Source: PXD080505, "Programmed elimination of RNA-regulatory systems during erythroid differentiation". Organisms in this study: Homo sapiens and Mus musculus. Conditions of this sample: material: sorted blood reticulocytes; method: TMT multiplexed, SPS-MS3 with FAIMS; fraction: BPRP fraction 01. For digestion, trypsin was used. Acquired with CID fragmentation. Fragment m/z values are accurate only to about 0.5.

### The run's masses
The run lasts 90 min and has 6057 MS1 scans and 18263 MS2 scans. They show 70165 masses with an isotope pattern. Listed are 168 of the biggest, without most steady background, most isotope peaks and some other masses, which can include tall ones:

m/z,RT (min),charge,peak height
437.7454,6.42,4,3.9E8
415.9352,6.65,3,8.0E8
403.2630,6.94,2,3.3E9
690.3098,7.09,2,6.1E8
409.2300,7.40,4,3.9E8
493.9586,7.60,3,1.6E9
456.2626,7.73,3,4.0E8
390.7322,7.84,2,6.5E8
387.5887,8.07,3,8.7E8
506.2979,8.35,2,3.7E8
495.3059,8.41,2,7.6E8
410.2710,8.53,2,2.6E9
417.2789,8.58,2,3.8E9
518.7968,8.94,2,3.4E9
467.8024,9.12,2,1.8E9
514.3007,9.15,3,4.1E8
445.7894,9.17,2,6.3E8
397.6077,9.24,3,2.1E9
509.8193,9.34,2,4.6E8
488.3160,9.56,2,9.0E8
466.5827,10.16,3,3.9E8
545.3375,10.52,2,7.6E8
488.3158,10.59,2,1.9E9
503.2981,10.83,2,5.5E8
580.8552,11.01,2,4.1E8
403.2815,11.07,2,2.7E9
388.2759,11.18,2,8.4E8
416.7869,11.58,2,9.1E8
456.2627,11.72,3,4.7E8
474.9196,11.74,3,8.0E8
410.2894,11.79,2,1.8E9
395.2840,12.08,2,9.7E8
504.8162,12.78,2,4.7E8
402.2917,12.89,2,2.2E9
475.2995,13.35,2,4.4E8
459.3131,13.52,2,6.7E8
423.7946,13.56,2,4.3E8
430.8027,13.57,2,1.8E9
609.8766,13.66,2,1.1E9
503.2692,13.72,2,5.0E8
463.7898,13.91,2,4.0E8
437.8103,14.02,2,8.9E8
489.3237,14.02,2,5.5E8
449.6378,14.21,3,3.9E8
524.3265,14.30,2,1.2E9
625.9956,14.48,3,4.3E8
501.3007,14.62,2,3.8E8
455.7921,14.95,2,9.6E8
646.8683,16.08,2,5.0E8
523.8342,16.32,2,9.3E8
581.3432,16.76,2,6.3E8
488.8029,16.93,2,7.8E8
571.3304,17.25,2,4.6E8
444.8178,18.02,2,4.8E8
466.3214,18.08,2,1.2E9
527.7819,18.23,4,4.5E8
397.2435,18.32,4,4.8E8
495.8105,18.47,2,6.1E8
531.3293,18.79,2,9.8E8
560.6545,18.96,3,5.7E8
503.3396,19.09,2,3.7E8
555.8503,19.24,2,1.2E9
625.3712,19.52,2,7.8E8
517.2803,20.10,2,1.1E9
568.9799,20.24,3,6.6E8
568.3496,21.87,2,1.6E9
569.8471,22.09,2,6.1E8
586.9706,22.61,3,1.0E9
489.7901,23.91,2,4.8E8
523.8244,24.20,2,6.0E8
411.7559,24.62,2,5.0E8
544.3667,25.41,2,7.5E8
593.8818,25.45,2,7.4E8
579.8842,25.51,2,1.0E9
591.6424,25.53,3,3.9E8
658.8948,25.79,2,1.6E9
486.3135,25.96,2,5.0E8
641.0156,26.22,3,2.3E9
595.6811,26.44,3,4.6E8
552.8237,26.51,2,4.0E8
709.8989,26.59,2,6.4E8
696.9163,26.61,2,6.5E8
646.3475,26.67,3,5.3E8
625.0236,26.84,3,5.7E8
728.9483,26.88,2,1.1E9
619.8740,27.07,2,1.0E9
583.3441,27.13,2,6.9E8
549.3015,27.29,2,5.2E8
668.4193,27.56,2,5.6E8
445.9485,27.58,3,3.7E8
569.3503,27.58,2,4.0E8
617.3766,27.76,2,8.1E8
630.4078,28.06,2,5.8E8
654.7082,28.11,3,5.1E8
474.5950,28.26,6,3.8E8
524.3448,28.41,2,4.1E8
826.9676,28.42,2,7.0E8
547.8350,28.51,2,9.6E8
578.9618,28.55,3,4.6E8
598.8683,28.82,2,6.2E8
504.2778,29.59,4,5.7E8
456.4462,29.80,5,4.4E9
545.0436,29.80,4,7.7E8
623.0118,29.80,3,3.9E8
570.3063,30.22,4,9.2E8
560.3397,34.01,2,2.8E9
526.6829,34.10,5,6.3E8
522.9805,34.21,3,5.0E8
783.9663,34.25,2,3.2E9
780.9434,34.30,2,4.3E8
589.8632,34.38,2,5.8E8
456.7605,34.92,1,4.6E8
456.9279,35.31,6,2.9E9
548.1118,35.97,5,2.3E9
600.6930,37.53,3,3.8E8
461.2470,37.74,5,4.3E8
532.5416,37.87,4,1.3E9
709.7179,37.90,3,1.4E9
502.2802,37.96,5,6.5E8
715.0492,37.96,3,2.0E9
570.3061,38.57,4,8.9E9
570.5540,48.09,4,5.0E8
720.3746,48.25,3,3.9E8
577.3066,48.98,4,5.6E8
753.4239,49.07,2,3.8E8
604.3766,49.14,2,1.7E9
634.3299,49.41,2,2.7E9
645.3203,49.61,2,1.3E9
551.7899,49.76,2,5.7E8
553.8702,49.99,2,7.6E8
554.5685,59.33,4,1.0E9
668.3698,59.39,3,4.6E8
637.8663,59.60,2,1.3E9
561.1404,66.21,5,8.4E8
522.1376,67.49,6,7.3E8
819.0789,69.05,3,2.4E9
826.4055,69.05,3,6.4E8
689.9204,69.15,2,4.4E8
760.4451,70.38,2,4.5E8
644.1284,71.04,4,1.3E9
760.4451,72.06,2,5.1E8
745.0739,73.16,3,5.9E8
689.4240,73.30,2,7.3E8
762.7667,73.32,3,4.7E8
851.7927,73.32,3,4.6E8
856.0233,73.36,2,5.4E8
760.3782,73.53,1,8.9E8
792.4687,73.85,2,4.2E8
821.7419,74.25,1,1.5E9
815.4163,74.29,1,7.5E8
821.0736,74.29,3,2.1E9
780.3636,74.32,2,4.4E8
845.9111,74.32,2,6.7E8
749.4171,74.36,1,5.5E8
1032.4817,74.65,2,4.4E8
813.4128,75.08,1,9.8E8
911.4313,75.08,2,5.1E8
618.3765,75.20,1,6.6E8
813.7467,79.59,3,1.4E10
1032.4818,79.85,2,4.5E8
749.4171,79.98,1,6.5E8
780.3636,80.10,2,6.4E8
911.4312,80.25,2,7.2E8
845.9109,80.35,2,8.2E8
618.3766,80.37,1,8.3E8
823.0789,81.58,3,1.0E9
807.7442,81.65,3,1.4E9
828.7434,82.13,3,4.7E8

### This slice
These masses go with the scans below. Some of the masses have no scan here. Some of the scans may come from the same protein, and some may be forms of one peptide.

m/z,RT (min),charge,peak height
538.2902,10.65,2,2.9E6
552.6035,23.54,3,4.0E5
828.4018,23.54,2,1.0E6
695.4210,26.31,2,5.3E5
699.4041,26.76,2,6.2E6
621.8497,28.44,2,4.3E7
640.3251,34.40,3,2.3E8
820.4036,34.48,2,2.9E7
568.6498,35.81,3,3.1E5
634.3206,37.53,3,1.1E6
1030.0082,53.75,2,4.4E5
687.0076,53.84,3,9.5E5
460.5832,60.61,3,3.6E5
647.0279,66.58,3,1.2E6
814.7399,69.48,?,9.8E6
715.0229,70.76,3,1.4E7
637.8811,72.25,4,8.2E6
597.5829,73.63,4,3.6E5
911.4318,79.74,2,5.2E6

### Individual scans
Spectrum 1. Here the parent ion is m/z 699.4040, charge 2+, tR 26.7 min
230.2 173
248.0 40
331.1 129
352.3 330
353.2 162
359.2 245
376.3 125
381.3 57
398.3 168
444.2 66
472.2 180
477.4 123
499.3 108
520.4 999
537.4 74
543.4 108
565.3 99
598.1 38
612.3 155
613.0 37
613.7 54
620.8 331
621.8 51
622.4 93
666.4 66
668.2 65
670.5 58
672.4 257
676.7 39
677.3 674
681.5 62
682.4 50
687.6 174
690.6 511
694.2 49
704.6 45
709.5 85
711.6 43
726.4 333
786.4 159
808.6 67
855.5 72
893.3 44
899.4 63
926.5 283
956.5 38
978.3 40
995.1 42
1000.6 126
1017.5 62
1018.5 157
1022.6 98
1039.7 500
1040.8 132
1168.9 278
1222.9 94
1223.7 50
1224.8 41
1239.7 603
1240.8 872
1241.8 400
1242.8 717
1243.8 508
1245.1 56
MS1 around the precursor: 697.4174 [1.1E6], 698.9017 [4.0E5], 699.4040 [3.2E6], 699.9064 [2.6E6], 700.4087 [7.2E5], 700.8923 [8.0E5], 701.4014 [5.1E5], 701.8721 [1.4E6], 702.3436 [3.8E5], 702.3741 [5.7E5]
Fragment ions:
m/z 376.3: y1 +K[TMT6plex]
m/z 477.4: y2 +T
m/z 704.6: y4 +NI
m/z 855.5: y5 +E[Cation:Na]
m/z 926.5: y6 +A
m/z 1039.7: y7 +I
m/z 520.4: y7^2+
m/z 359.2: b1 +[TMT6plex]-E
m/z 472.2: b2 +I
m/z 543.4: b3 +A
m/z 694.2: b4 +E[Cation:Na]
m/z 808.6: b5 +N
m/z 1022.6: b7 +IT
m/z 687.6: y4-NH3
m/z 331.1: a1
m/z 666.4: a4
m/z 690.6: prec-H2O^2+
m/z 1040.8: y7 isotope
ID: [TMT6plex]-EIAENITK[TMT6plex] + a sodium ion in place of a proton (+21.982 Da) (site open)
Estimated confidence: probable
From: Arginine--tRNA ligase, cytoplasmic (Rars1, Q9D0I9)

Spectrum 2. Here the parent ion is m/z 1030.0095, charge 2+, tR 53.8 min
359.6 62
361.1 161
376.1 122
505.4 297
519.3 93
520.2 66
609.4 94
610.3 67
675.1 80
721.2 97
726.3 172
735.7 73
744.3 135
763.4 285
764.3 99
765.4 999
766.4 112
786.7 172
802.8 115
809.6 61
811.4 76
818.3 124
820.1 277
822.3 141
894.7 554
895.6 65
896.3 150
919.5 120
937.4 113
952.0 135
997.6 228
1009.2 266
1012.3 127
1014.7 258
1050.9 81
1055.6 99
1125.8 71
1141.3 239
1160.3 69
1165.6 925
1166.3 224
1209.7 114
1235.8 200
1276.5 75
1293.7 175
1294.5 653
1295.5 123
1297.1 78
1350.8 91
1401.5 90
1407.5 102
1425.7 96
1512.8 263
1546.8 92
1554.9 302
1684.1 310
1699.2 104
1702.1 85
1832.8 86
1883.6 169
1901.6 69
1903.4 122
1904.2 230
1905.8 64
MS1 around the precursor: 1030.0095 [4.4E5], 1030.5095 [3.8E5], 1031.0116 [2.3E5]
Fragment ions:
m/z 376.1: y1 +K[TMT6plex]
m/z 505.4: y2 +E
m/z 765.4: y4 +PY
m/z 894.7: y5 +E
m/z 1209.7: y8 +SLD
m/z 1425.7: y10 +ES
m/z 1512.8: y11 +S
m/z 361.1: b1 +[TMT6plex]-M
m/z 763.4: b4 +WSE
m/z 937.4: b6 +SS
m/z 1165.6: b8 +LD
m/z 1294.5: b9 +E
m/z 1554.9: b11 +PY
m/z 1684.1: b12 +E
m/z 919.5: b6-H2O
m/z 1276.5: b9-H2O
m/z 519.3: a2
m/z 735.7: a4
m/z 822.3: a5
m/z 764.3: b4 isotope
m/z 766.4: y4 isotope
m/z 895.6: y5 isotope
m/z 1295.5: b9 isotope
ID: [TMT6plex]-MWSESSLDEPYEK[TMT6plex]
Estimated confidence: confident
From: FERM domain-containing protein 4A (Frmd4a, Q8BIE6)

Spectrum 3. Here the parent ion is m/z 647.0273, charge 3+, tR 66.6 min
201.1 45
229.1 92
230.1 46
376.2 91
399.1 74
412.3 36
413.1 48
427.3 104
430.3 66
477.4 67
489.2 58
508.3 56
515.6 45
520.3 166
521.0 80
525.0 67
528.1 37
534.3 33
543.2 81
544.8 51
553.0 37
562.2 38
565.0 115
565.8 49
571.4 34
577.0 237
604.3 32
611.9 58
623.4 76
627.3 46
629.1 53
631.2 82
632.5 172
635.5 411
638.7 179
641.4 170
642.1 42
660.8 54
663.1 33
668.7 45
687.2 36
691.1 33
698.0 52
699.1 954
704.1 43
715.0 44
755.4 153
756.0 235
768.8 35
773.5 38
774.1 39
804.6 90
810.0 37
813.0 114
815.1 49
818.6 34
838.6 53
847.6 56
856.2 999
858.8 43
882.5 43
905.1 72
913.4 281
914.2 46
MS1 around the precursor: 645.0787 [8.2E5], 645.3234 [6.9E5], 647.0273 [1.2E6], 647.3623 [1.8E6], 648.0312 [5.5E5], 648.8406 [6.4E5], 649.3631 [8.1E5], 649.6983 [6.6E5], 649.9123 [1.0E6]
Fragment ions:
m/z 376.2: y1 +K[TMT6plex]
m/z 489.2: y2 +L
m/z 427.3: y6^2+
m/z 520.3: y8^2+ +SV
m/z 577.0: y9^2+ +L
m/z 699.1: y11^2+ +DE
m/z 755.4: y12^2+ +L
m/z 813.0: y13^2+ +N
m/z 856.2: y14^2+ +S
m/z 913.4: y15^2+ +D
m/z 229.1: b2 +ID
m/z 543.2: b5 +SNL
m/z 632.5: y10-H2O^2+
m/z 201.1: a2
ID: IDSNLDELSVGLGHLK[TMT6plex]
Estimated confidence: confident
From: Synaptosomal-associated protein 29 (Snap29, Q9ERB0)

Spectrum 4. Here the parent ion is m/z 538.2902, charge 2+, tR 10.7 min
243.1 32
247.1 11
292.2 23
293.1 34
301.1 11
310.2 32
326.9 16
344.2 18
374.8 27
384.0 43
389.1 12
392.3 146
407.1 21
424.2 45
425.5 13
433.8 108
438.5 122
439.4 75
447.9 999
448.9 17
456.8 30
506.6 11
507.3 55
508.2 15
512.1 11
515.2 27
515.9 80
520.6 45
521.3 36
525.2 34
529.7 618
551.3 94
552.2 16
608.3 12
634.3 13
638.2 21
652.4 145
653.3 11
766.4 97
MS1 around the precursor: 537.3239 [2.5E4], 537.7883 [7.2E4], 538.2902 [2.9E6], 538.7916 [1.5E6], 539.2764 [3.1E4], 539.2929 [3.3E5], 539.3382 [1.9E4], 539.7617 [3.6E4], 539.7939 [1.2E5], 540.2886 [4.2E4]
Fragment ions:
m/z 310.2: y2 +QY
m/z 424.2: y3 +N
m/z 525.2: y4 +T
m/z 638.2: y5 +L
m/z 551.3: b3 +[TMT6plex]-AHL
m/z 652.4: b4 +T
m/z 766.4: b5 +N
m/z 447.9: b6^2+ +Q
m/z 292.2: y2-H2O
m/z 293.1: y2-NH3
m/z 407.1: y3-NH3
m/z 507.3: y4-H2O
m/z 529.7: prec-H2O^2+
m/z 552.2: b3 isotope
m/z 653.3: b4 isotope
ID: [TMT6plex]-AHLTNQY
Estimated confidence: confident
From: Polyadenylate-binding protein 1 (Pabpc1, P29341) (or a close relative)

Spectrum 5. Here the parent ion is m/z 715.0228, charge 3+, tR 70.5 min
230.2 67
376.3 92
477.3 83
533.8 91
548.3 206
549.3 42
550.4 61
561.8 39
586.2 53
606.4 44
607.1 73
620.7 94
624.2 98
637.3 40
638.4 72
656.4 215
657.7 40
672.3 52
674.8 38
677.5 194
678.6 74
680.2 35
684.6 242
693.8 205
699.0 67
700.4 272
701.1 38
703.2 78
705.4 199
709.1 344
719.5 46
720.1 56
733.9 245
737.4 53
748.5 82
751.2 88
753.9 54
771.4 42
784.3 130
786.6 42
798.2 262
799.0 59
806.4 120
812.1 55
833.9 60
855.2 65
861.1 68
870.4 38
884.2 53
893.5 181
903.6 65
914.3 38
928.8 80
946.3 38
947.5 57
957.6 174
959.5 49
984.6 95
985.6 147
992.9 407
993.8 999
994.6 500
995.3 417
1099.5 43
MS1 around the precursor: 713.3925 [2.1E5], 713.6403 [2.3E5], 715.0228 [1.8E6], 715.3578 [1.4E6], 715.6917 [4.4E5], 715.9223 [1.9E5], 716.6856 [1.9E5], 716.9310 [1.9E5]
Fragment ions: -
ID: none found

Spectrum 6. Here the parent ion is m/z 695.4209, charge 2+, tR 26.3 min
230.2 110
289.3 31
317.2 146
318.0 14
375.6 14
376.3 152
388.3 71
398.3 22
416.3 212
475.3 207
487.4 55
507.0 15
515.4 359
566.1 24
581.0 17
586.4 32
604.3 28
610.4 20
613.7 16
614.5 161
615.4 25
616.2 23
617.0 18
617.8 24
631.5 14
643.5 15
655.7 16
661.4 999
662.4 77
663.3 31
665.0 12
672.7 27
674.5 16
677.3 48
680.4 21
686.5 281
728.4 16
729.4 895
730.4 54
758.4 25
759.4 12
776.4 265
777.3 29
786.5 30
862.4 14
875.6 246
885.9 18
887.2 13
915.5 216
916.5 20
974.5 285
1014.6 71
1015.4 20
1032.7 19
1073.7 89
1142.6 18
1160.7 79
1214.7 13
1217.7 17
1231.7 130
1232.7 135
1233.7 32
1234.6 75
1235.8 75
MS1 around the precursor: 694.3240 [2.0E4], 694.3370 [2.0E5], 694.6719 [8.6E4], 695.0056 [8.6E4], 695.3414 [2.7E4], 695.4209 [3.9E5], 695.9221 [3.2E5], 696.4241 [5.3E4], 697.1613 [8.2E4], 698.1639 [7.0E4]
Fragment ions:
m/z 376.3: y1 +K[TMT6plex]
m/z 475.3: y2 +V
m/z 604.3: y3 +E
m/z 661.4: y4 +G
m/z 776.4: y5 +D
m/z 875.6: y6 +V
m/z 974.5: y7 +V
m/z 1073.7: y8 +V
m/z 317.2: b1 +[TMT6plex]-S
m/z 416.3: b2 +V
m/z 515.4: b3 +V
m/z 614.5: b4 +V
m/z 729.4: b5 +D
m/z 786.5: b6 +G
m/z 915.5: b7 +E
m/z 1014.6: b8 +V
m/z 398.3: b2-H2O
m/z 289.3: a1
m/z 388.3: a2
m/z 487.4: a3
m/z 686.5: prec-H2O^2+
m/z 615.4: b4 isotope
m/z 662.4: y4 isotope
m/z 730.4: b5 isotope
m/z 777.3: y5 isotope
m/z 916.5: b7 isotope
m/z 1015.4: b8 isotope
ID: [TMT6plex]-SVVVDGEVK[TMT6plex]
Estimated confidence: confident
From: Phosphatidylinositol 3-kinase regulatory subunit alpha (Pik3r1, P26450)

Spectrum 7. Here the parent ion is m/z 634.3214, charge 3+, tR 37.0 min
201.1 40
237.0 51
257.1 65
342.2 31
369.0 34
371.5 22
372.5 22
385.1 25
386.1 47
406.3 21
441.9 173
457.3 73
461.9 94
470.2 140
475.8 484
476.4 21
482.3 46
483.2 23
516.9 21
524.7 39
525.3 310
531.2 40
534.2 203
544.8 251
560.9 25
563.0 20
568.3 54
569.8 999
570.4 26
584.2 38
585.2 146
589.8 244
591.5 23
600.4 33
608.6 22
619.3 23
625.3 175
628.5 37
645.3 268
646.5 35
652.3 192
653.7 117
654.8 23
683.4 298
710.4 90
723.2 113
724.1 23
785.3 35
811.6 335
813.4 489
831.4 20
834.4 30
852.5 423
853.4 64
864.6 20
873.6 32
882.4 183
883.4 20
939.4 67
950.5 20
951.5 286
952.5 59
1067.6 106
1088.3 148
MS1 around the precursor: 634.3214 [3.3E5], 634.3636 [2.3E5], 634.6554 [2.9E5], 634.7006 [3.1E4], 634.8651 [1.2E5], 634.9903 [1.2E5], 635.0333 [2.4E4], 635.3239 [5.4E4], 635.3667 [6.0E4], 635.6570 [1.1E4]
Fragment ions:
m/z 482.3: y4
m/z 652.3: y6 +GL
m/z 723.2: y7 +A
m/z 852.5: y8 +E
m/z 951.5: y9 +V
m/z 1088.3: y10 +H
m/z 544.8: y10^2+
m/z 531.2: b3 +[TMT6plex]-D[Dehydrated]GF
m/z 645.3: b4 +N
m/z 813.4: b6 +PA
m/z 950.5: b7 +H
m/z 475.8: b7^2+
m/z 525.3: b8^2+ +V
m/z 589.8: b9^2+ +E
m/z 625.3: b10^2+ +A
m/z 653.7: b11^2+ +G
m/z 710.4: b12^2+ +L
m/z 834.4: y8-H2O
m/z 811.6: b14-H2O^2+
m/z 646.5: b4 isotope
m/z 724.1: y7 isotope
m/z 853.4: y8 isotope
m/z 952.5: y9 isotope
ID: [TMT6plex]-D[Dehydrated]GFNPAHVEAGLYGSR
Estimated confidence: probable
From: Methanethiol oxidase (Selenbp1, P17563) (or a close relative)

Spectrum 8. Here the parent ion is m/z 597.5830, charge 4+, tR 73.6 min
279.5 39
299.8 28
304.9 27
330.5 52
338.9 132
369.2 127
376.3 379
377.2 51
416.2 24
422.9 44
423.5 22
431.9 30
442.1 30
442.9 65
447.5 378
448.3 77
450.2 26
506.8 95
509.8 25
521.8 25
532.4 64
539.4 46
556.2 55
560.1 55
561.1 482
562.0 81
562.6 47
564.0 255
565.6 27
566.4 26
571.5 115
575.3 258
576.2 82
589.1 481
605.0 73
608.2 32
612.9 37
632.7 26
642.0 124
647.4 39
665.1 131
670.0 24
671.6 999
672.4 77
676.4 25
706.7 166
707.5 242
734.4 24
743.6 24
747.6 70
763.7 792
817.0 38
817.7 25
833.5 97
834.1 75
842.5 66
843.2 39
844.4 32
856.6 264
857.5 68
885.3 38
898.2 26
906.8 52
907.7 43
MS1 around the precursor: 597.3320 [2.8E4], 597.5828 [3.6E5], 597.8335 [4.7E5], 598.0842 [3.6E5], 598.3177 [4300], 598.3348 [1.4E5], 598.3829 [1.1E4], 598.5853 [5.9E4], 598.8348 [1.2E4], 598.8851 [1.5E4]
Fragment ions:
m/z 376.3: y1 +K[TMT6plex]
m/z 447.5: y2 +A
m/z 575.3: y3 +Q
m/z 676.4: y4 +T
m/z 338.9: y4^2+
m/z 369.2: b4^2+
m/z 506.8: b6^2+ +FQ
m/z 571.5: b7^2+ +E
m/z 671.6: b9^2+ +TV
m/z 706.7: b10^2+ +A
m/z 763.7: b11^2+ +L
m/z 856.6: b12^2+ +W
m/z 377.2: y1 isotope
m/z 576.2: y3 isotope
ID: [TMT6plex]-IQHEFQETVALWTQAK[TMT6plex]
Estimated confidence: confident
From: Ectopic P granules protein 5 homolog (Epg5, Q80TA9)

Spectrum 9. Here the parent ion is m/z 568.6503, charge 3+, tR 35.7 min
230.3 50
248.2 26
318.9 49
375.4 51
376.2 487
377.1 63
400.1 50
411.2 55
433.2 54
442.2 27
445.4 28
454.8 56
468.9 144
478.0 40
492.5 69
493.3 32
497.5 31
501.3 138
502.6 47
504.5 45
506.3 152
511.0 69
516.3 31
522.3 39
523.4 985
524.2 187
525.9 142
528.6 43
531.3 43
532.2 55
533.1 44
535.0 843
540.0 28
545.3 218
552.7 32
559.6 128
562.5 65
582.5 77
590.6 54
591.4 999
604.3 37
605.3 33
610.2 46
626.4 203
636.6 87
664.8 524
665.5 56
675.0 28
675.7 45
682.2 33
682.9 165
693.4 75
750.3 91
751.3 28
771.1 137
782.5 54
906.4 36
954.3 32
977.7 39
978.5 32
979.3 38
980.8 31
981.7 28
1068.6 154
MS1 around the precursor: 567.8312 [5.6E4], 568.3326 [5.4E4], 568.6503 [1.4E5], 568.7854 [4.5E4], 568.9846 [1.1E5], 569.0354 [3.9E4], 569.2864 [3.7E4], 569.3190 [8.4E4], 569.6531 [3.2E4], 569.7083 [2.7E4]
Fragment ions:
m/z 376.2: y1 +K[TMT6plex]
m/z 523.4: y2 +F
m/z 636.6: y3 +L
m/z 693.4: y4 +G
m/z 750.3: y5 +G
m/z 532.2: b3 +[TMT6plex]-TSN
m/z 782.5: b5 +SY
m/z 442.2: b6^2+ +T
m/z 954.3: b7 +A
m/z 1068.6: b9 +GG
m/z 535.0: b9^2+
m/z 591.4: b10^2+ +L
m/z 664.8: b11^2+ +F
m/z 468.9: b7-H2O^2+
m/z 525.9: b9-H2O^2+
m/z 506.3: b8^2+ or y2-NH3
m/z 377.1: y1 isotope
m/z 524.2: y2 isotope
m/z 751.3: y5 isotope
ID: [TMT6plex]-TSNSYTAGGLFK[TMT6plex]
Estimated confidence: confident
From: FERM domain-containing protein 4A (Frmd4a, Q8BIE6)

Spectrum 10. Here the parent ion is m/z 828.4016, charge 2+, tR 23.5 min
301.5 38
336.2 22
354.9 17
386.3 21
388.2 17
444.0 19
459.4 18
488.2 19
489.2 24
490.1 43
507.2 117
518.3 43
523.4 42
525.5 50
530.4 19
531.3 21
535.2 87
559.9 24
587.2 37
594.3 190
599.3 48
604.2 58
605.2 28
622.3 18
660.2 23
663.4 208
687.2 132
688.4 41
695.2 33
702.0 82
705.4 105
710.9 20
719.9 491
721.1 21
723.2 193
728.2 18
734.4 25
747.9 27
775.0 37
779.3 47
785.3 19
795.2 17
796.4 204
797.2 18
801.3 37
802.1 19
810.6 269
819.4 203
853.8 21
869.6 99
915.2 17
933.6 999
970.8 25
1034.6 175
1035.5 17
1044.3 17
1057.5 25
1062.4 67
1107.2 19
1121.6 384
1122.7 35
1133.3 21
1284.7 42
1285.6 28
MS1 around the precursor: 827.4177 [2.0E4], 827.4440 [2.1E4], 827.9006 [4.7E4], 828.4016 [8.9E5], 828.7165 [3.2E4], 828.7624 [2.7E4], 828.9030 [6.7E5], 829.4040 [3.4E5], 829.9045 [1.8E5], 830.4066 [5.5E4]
Fragment ions:
m/z 523.4: y2 +M[Oxidation]K[TMT6plex]
m/z 594.3: y3 +A
m/z 933.6: y6 +PLE
m/z 1034.6: y7 +T
m/z 1121.6: y8 +S
m/z 1284.7: y9 +Y
m/z 719.9: y11^2+ +PG
m/z 535.2: b5
m/z 1062.4: b10
m/z 1133.3: b11 +A
m/z 604.2: b6-H2O
m/z 507.2: a5
m/z 695.2: a7
m/z 705.4: y4-H2O or b7-H2O
m/z 723.2: b7 or y4
m/z 605.2: b6-H2O isotope
m/z 1035.5: y7 isotope
m/z 1122.7: y8 isotope
m/z 1285.6: y9 isotope
ID: C[Carbamidomethyl]GPGYSTPLEAM[Oxidation]K[TMT6plex]
Estimated confidence: confident
From: Methanethiol oxidase (Selenbp1, P17563)

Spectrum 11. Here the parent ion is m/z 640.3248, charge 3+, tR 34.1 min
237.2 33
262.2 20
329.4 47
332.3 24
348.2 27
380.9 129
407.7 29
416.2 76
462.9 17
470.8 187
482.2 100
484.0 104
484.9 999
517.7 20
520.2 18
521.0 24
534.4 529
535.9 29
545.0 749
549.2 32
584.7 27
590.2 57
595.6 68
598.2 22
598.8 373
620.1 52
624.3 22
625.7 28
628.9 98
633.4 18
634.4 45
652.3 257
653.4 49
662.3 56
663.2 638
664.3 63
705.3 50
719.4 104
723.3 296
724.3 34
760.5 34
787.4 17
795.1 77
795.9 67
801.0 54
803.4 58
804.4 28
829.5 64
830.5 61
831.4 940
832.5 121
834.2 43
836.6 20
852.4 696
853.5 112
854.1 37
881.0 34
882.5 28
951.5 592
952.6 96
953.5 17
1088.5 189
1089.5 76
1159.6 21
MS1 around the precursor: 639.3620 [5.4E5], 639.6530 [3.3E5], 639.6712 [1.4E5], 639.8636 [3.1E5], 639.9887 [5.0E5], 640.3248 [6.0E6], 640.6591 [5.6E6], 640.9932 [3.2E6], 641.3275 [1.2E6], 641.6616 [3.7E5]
Compared with scan 7, the neutral mass is about 18.01 Da heavier. The peaks in common include that scan's y4, y6, y7, y8, y9, y10 and y10^2+. Moved by the same mass, divided by the ion's charge: that scan's b3 to 549.2, b6 to 831.4, b7^2+ to 484.9, b8^2+ to 534.4, b9^2+ to 598.8.
Fragment ions:
m/z 262.2: y2 +SR
m/z 482.2: y4 +YG
m/z 652.3: y6 +GL
m/z 723.3: y7 +A
m/z 852.4: y8 +E
m/z 951.5: y9 +V
m/z 1088.5: y10 +H
m/z 545.0: y10^2+
m/z 1159.6: y11 +A
m/z 628.9: y12^2+ +P
m/z 549.2: b3 +[TMT6plex]-DGF
m/z 760.5: b5 +NP
m/z 380.9: b5^2+
m/z 831.4: b6 +A
m/z 484.9: b7^2+ +H
m/z 534.4: b8^2+ +V
m/z 598.8: b9^2+ +E
m/z 719.4: b12^2+ +AGL
m/z 801.0: b13^2+ +Y
m/z 829.5: b14^2+ +G
m/z 705.3: y7-H2O
m/z 803.4: a6
m/z 663.2: b11^2+ or b4
m/z 653.4: y6 isotope
m/z 724.3: y7 isotope
m/z 832.5: b6 isotope
m/z 853.5: y8 isotope
m/z 952.6: y9 isotope
m/z 1089.5: y10 isotope
ID: [TMT6plex]-DGFNPAHVEAGLYGSR
Estimated confidence: confident
From: Methanethiol oxidase (Selenbp1, P17563) (or a close relative)

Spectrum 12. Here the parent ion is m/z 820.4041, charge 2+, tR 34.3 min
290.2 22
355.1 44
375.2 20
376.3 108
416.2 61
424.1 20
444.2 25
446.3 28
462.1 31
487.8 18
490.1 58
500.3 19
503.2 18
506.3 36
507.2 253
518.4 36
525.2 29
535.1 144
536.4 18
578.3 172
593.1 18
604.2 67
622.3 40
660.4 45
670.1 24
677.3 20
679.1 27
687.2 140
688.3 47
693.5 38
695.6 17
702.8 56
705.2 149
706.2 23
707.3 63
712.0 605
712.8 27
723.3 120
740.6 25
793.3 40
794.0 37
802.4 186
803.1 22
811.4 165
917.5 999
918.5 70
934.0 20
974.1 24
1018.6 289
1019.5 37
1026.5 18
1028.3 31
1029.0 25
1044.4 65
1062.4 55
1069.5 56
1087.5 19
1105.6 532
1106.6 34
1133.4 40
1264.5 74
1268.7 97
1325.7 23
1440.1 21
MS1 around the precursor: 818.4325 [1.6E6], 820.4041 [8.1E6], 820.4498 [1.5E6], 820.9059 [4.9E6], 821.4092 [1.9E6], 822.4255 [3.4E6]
Compared with scan 10, the neutral mass is about 16.00 Da lighter. Recurring here: that scan's b5, b10 and b11. Moved by the same mass: that scan's y2 to 507.2, y3 to 578.3, y6 to 917.5, y7 to 1018.6, y8 to 1105.6.
Fragment ions:
m/z 376.3: y1 +K[TMT6plex]
m/z 507.2: y2 +M
m/z 578.3: y3 +A
m/z 707.3: y4 +E
m/z 917.5: y6 +PL
m/z 1018.6: y7 +T
m/z 1105.6: y8 +S
m/z 1268.7: y9 +Y
m/z 1325.7: y10 +G
m/z 712.0: y11^2+ +P
m/z 740.6: y12^2+ +G
m/z 535.1: b5
m/z 622.3: b6 +S
m/z 723.3: b7 +T
m/z 1062.4: b10 +PLE
m/z 1133.4: b11 +A
m/z 1264.5: b12 +M
m/z 355.1: b4-NH3
m/z 604.2: b6-H2O
m/z 705.2: b7-H2O
m/z 1044.4: b10-H2O
m/z 802.4: b8-H2O or y5-H2O
m/z 811.4: prec-H2O^2+
m/z 706.2: b7-H2O isotope
m/z 918.5: y6 isotope
m/z 1019.5: y7 isotope
m/z 1106.6: y8 isotope
ID: C[Carbamidomethyl]GPGYSTPLEAMK[TMT6plex]
Estimated confidence: confident
From: Methanethiol oxidase (Selenbp1, P17563)

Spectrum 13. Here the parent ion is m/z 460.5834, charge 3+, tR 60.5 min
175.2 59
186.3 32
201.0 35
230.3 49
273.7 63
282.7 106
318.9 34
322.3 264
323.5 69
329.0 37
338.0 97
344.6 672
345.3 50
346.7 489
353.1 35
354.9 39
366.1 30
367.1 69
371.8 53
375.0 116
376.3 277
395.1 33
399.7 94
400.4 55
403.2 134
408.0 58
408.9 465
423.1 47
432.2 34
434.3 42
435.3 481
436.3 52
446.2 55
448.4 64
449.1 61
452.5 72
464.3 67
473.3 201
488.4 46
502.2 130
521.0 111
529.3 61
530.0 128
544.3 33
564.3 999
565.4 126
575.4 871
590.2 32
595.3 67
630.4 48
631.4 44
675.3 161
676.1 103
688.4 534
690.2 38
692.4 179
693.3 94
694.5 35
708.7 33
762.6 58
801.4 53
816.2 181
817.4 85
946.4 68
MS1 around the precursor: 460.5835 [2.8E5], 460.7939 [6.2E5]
Fragment ions:
m/z 175.2: y1 +R
m/z 322.3: y2 +F
m/z 435.3: y3 +L
m/z 564.3: y4 +E
m/z 282.7: y4^2+
m/z 692.4: y5 +Q
m/z 346.7: y5^2+
m/z 403.2: y6^2+ +L
m/z 575.4: b3 +[TMT6plex]-ETD
m/z 688.4: b4 +L
m/z 344.6: b4^2+
m/z 408.9: b5^2+ +Q
m/z 473.3: b6^2+ +E
m/z 530.0: b7^2+ +L
m/z 675.3: y5-NH3
m/z 338.0: y5-H2O^2+
m/z 502.2: y8-H2O^2+
m/z 399.7: b5-H2O^2+
m/z 521.0: b7-H2O^2+
m/z 432.2: a2
m/z 436.3: y3 isotope
m/z 565.4: y4 isotope
m/z 693.3: y5 isotope
ID: [TMT6plex]-ETDLQELFR
Estimated confidence: confident
From: Eukaryotic translation initiation factor 3 subunit G (Eif3g, Q9Z1D1)

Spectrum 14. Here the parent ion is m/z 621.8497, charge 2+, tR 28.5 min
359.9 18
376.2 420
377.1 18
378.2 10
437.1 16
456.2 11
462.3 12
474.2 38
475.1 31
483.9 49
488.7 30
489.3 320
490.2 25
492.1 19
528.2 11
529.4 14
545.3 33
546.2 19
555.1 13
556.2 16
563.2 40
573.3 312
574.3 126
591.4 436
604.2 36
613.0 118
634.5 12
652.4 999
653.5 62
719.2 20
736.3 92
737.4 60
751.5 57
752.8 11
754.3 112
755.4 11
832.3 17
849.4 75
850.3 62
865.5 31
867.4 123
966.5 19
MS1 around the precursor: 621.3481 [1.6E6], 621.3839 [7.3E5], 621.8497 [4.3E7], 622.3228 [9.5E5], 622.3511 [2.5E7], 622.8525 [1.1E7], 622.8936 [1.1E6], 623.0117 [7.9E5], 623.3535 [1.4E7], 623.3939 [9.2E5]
Fragment ions:
m/z 376.2: y1 +K[TMT6plex]
m/z 489.3: y2 +I
m/z 652.4: y3 +Y
m/z 751.5: y4 +V
m/z 865.5: y5 +N
m/z 483.9: y6^2+ +T
m/z 591.4: b5
m/z 754.3: b6 +Y
m/z 867.4: b7 +I
m/z 474.2: b4-H2O
m/z 573.3: b5-H2O
m/z 736.3: b6-H2O
m/z 849.4: b7-H2O
m/z 563.2: a5
m/z 613.0: prec-H2O^2+
m/z 377.1: y1 isotope
m/z 490.2: y2 isotope
m/z 653.5: y3 isotope
m/z 755.4: b6 isotope
ID: EFTNVYIK[TMT6plex]
Estimated confidence: confident
From: Polyadenylate-binding protein 1 (Pabpc1, P29341) (or a close relative)

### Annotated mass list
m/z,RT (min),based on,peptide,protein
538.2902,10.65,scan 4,[TMT6plex]-AHLTNQY,Pabpc1 (or a close relative)
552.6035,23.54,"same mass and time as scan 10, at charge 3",C[Carbamidomethyl]GPGYSTPLEAM[Oxidation]K[TMT6plex],Selenbp1
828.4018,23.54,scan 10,C[Carbamidomethyl]GPGYSTPLEAM[Oxidation]K[TMT6plex],Selenbp1
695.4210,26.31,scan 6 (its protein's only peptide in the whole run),[TMT6plex]-SVVVDGEVK[TMT6plex],Pik3r1 (rests on one peptide)
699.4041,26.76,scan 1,[TMT6plex]-EIAENITK[TMT6plex] + a sodium ion in place of a proton (+21.982 Da) (site open),Rars1
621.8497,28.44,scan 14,EFTNVYIK[TMT6plex],Pabpc1 (or a close relative)
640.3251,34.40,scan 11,[TMT6plex]-DGFNPAHVEAGLYGSR,Selenbp1 (or a close relative)
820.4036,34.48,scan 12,C[Carbamidomethyl]GPGYSTPLEAMK[TMT6plex],Selenbp1
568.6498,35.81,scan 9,[TMT6plex]-TSNSYTAGGLFK[TMT6plex],Frmd4a
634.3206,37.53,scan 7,[TMT6plex]-D[Dehydrated]GFNPAHVEAGLYGSR,Selenbp1 (or a close relative)
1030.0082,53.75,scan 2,[TMT6plex]-MWSESSLDEPYEK[TMT6plex],Frmd4a
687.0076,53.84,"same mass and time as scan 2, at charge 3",[TMT6plex]-MWSESSLDEPYEK[TMT6plex],Frmd4a
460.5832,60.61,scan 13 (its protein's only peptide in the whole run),[TMT6plex]-ETDLQELFR,Eif3g (rests on one peptide)
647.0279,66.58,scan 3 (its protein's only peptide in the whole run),IDSNLDELSVGLGHLK[TMT6plex],Snap29 (rests on one peptide)
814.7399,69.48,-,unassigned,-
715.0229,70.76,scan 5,unassigned,-
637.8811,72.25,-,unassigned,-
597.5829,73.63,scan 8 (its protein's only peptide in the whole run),[TMT6plex]-IQHEFQETVALWTQAK[TMT6plex],Epg5 (rests on one peptide)
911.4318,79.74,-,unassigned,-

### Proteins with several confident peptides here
- Scans 2 and 9: 2 peptides of FERM domain-containing protein 4A (Frmd4a, Q8BIE6). These scans cover residues 596-608 and 851-862 of its 1020 residues.
- Scans 4 and 14: 2 peptides of Polyadenylate-binding protein 1 (Pabpc1, P29341). These scans cover residues 189-196 and 376-382 of its 636 residues. Each could also come from a close relative.
- Scans 7, 10, 11 and 12: 2 peptides of Methanethiol oxidase (Selenbp1, P17563). These scans cover residues 8-20 and 212-227 of its 472 residues. 1 of the peptides could also come from a close relative.